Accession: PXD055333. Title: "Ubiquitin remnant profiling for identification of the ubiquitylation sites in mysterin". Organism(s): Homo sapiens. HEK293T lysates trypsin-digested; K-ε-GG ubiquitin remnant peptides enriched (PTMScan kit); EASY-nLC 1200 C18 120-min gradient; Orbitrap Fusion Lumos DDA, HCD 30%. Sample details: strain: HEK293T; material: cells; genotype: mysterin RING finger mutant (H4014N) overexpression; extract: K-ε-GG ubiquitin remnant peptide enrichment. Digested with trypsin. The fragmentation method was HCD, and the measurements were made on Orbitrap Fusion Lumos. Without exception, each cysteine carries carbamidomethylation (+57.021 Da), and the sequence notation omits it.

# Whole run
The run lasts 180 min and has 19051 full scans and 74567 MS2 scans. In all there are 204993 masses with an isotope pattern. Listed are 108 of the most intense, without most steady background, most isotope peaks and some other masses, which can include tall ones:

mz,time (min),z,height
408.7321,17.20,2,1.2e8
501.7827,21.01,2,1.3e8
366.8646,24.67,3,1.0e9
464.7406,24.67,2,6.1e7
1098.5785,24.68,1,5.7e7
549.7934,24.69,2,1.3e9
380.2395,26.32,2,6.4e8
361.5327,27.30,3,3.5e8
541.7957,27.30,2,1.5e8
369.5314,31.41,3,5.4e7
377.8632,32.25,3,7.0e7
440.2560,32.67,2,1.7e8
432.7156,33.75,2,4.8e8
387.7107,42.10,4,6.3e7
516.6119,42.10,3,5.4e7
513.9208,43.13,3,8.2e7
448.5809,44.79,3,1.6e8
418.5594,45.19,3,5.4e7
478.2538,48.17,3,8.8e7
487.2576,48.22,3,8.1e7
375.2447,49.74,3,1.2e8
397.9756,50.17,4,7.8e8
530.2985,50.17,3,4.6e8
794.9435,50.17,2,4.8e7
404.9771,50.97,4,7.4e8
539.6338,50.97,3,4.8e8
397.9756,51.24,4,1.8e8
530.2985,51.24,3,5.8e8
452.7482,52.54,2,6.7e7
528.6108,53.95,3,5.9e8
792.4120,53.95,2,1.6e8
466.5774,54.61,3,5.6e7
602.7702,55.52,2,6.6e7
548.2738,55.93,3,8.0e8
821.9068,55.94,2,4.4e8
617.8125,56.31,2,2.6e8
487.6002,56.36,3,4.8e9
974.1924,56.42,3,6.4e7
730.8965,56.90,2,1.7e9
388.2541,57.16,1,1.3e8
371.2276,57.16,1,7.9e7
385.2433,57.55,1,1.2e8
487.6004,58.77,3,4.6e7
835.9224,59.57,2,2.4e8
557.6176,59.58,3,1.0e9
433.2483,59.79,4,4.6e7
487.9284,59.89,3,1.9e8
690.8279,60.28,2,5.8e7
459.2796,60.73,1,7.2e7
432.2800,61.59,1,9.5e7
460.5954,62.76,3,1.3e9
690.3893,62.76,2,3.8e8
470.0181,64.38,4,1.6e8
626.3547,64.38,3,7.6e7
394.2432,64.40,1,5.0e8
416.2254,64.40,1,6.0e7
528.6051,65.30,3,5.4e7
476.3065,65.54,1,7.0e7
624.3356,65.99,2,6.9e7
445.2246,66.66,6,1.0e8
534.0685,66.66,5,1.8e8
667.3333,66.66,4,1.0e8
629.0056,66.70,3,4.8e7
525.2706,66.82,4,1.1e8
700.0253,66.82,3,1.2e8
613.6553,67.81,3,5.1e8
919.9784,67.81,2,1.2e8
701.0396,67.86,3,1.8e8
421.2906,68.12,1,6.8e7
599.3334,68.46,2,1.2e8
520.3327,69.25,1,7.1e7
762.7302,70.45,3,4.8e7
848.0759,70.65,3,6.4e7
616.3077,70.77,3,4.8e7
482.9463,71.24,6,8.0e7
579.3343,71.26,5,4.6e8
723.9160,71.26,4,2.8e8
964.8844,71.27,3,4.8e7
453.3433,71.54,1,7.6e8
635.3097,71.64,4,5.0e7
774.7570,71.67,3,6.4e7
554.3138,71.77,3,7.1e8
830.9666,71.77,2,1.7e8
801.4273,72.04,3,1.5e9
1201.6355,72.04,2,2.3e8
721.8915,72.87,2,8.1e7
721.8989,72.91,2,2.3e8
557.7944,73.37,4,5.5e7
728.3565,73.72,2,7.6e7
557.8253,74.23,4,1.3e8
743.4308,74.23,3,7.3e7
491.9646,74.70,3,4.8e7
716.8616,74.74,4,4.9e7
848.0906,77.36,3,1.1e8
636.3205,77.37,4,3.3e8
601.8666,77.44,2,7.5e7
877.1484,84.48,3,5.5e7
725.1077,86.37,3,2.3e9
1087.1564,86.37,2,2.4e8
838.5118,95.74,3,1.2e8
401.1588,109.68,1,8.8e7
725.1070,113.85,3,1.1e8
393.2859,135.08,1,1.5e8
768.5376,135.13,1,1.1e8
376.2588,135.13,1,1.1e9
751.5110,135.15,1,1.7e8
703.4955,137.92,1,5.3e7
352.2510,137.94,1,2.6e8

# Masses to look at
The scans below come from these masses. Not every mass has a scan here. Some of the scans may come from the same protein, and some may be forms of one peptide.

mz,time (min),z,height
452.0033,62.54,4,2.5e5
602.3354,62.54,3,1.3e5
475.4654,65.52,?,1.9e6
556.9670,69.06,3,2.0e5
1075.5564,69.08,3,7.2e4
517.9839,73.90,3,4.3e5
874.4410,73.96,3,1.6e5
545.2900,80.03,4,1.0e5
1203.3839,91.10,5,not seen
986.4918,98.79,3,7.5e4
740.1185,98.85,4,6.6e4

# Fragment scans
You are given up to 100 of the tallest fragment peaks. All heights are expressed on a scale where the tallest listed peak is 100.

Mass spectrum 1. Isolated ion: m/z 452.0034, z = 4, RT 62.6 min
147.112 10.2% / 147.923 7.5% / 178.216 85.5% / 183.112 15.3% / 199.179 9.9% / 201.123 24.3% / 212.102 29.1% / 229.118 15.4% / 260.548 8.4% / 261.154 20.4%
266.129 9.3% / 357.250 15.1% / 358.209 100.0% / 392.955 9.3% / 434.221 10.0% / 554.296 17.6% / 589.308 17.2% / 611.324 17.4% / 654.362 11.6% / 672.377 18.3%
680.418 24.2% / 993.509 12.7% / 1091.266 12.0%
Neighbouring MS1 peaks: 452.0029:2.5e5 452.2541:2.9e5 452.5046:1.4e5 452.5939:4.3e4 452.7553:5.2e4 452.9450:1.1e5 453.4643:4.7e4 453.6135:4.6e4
Interpretation: LDSGK(+114.04)ELHINLIPNK, 0.90
Peak labels: 147.112 (y(1)), 261.154 (y(2)), 358.209 (y(3)), 229.118 (b(2)), 554.296 (b(9)++), 611.324 (b(10)++), 201.123 (a(2)), 212.102 (int. PN)

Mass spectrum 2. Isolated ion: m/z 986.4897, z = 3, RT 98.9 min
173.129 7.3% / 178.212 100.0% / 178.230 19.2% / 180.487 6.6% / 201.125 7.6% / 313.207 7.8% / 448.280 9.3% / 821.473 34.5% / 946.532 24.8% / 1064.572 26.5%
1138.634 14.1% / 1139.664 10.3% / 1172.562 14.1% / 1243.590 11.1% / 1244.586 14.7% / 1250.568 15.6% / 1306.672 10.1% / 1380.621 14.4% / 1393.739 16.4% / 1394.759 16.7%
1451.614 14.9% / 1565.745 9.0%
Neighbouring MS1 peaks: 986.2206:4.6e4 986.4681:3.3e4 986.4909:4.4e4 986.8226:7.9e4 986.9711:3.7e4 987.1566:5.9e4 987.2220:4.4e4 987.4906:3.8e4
Interpretation: SIEDFAHSSFQMALSK(+114.04)GWPLYLSTK, 0.90
Peak labels: 448.280 (y(4)), 821.473 (y(7)), 1064.572 (y(9)), 1393.739 (y(11)), 201.125 (b(2)), 1451.614 (b(13)), 173.129 (a(2))

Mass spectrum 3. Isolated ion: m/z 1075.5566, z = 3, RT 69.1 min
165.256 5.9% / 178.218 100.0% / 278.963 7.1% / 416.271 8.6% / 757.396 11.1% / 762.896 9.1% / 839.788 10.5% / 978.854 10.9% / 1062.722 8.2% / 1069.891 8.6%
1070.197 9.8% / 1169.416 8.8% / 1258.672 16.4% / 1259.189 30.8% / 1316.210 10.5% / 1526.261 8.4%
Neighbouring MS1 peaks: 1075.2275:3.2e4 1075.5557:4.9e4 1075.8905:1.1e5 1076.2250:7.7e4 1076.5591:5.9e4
Interpretation: YESLTDPSK(+114.04)LDSGKELHINLIPNKQDR, 0.30; alternatively YESLTDPSKLDSGK(+114.04)ELHINLIPNKQDR, 0.30
Peak labels, assuming the first: 757.396 (y(6)), 1258.672 (y(21)++), 1316.210 (y(22)++), 1069.891 (precursor-NH3+++)

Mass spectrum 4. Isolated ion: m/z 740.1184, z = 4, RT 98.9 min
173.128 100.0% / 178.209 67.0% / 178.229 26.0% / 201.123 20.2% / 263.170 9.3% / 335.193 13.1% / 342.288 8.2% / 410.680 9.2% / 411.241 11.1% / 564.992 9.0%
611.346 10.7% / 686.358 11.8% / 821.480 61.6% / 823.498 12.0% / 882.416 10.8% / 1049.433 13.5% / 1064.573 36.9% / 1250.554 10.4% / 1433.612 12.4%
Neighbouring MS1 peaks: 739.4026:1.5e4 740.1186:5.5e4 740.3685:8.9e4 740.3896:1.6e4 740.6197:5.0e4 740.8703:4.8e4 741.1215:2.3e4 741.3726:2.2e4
Same neutral mass as scan 2, in a different charge state and at about the same time. Shared peaks include that scan's b(2), y(7) and y(9).
Interpretation: SIEDFAHSSFQMALSK(+114.04)GWPLYLSTK, 0.60
Peak labels: 335.193 (y(3)), 611.346 (y(5)), 821.480 (y(7)), 411.241 (y(7)++), 1064.573 (y(9)), 201.123 (b(2)), 1433.612 (b(13)-H2O), 173.128 (a(2))

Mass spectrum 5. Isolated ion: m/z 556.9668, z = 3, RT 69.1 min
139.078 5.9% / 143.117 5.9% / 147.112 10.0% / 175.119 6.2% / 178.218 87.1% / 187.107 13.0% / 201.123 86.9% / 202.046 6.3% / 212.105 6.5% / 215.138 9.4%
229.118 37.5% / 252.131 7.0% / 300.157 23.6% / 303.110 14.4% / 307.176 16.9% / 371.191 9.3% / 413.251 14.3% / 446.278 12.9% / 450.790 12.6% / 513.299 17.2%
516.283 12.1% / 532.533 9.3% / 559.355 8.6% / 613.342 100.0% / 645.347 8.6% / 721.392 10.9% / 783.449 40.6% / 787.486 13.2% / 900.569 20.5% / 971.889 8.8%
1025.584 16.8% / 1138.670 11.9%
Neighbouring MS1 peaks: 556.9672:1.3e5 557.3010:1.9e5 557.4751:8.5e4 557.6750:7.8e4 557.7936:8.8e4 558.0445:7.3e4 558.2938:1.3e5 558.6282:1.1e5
Interpretation: DLAACIK(+114.04)GLPNVQR, 0.99
Peak labels: 175.119 (y(1)), 516.283 (y(4)), 613.342 (y(5)), 307.176 (y(5)++), 783.449 (y(7)), 1025.584 (y(8)), 513.299 (y(8)++), 1138.670 (y(9)), 229.118 (b(2)), 300.157 (b(3)), 371.191 (b(4)), 201.123 (a(2)), 212.105 (int. PN), 303.110 (int. AAC), 413.251 (int. IK(+114.04)G)

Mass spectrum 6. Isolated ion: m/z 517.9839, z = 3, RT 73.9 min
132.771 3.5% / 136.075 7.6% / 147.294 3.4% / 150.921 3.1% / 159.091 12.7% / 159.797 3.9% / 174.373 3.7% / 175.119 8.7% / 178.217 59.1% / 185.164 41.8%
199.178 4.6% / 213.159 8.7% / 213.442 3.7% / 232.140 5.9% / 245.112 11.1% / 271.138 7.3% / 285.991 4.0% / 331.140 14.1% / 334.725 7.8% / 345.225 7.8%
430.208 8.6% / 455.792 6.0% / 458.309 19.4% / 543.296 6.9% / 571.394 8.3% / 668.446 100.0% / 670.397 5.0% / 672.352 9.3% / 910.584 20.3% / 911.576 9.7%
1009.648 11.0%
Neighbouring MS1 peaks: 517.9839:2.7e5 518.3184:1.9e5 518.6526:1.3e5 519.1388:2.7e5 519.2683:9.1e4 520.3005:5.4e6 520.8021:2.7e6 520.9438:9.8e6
Interpretation: LVSGWVK(+114.04)PIIIGR, 0.99
Peak labels: 175.119 (y(1)), 232.140 (y(2)), 345.225 (y(3)), 458.309 (y(4)), 571.394 (y(5)), 668.446 (y(6)), 334.725 (y(6)++), 910.584 (y(7)), 455.792 (y(7)++), 1009.648 (y(8)), 670.397 (y(11)++), 213.159 (b(2)), 543.296 (b(5)), 185.164 (a(2)), 331.140 (int. SGW), 430.208 (int. VSGW), 159.091 (imm W)

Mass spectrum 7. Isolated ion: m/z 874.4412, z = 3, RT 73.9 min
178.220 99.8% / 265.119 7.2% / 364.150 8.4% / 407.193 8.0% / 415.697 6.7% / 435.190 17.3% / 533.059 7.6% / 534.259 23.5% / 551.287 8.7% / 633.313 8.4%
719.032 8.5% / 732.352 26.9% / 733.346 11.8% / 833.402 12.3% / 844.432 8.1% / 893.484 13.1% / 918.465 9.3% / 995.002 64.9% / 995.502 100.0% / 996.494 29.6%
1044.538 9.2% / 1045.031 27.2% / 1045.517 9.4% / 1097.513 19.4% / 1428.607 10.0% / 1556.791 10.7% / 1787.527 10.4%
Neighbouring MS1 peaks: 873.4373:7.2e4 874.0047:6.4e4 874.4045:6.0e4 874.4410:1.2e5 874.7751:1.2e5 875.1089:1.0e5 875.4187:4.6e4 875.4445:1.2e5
Interpretation: ATDFVVPGPGK(+114.04)VEITYTPSDGTQK, 0.90
Peak labels: 732.352 (y(7)), 833.402 (y(8)), 1097.513 (y(10)), 995.002 (y(18)++), 1044.538 (y(19)++), 435.190 (b(4)), 534.259 (b(5)), 407.193 (a(4)), 364.150 (int. TDF), 995.502 (y(18)++ iso1)

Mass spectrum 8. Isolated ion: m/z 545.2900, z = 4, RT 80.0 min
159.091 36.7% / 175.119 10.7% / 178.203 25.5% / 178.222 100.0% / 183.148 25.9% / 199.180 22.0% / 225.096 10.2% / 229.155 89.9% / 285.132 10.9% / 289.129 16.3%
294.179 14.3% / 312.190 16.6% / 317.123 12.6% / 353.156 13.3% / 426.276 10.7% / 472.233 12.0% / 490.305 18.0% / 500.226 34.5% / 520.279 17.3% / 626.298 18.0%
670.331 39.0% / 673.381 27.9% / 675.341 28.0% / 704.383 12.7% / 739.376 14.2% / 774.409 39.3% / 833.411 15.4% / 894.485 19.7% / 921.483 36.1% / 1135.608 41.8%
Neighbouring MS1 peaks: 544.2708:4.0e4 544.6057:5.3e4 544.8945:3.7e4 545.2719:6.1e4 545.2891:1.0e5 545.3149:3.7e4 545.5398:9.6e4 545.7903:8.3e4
Interpretation: HSQFIGYPITLFVEK(+114.04)ER, 0.99
Peak labels: 175.119 (y(1)), 675.341 (y(4)), 774.409 (y(5)), 921.483 (y(6)), 1135.608 (y(8)), 673.381 (y(10)++), 225.096 (b(2)), 353.156 (b(3)), 500.226 (b(4)), 670.331 (b(6)), 472.233 (a(4)), 294.179 (int. PIT-H2O), 312.190 (int. PIT)

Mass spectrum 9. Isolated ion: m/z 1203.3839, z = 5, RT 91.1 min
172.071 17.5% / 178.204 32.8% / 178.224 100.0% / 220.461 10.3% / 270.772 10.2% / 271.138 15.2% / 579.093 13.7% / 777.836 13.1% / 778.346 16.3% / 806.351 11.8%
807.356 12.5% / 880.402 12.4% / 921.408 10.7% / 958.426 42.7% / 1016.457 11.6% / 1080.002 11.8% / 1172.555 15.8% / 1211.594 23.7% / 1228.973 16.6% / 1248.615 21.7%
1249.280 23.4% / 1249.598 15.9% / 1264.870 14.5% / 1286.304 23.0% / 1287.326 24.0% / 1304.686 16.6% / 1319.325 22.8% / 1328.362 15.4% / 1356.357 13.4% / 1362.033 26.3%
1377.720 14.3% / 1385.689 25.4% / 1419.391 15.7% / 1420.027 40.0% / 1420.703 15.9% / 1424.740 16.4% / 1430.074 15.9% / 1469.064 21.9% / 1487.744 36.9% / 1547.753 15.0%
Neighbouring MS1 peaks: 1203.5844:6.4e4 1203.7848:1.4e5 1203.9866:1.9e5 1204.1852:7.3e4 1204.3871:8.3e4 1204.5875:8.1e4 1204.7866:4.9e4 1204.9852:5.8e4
Interpretation: no confident match

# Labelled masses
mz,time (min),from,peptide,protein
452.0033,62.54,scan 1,LDSGK(+114.04)ELHINLIPNK,HSP90AA1 (or a close relative)
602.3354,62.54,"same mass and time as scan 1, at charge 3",LDSGK(+114.04)ELHINLIPNK,HSP90AA1 (or a close relative)
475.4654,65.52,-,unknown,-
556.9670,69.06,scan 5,DLAACIK(+114.04)GLPNVQR,IDH1
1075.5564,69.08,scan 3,YESLTDPSK(+114.04)LDSGKELHINLIPNKQDR (only a guess),"HSP90AA1, if the peptide is right"
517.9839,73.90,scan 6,LVSGWVK(+114.04)PIIIGR,IDH1
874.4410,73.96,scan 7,ATDFVVPGPGK(+114.04)VEITYTPSDGTQK,IDH1
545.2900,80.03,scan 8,HSQFIGYPITLFVEK(+114.04)ER,HSP90AA1
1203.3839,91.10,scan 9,unknown,-
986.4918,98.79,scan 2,SIEDFAHSSFQMALSK(+114.04)GWPLYLSTK,IDH1
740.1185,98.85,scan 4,SIEDFAHSSFQMALSK(+114.04)GWPLYLSTK (uncertain),"IDH1, if the peptide is right"

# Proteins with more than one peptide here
- Scans 1 and 8: 2 peptides of Heat shock protein HSP 90-alpha (HSP90AA1, P07900). These scans cover residues 70-84 and 210-226 of its 732 residues. 1 of the peptides could also come from a close relative. Scan 3 may belong here too.
- Scans 2, 5, 6 and 7: 4 peptides of Isocitrate dehydrogenase [NADP] cytoplasmic (IDH1, O75874). These scans cover residues 120-132, 141-164, 188-212 and 375-388 of its 414 residues. Scan 4 may belong here too.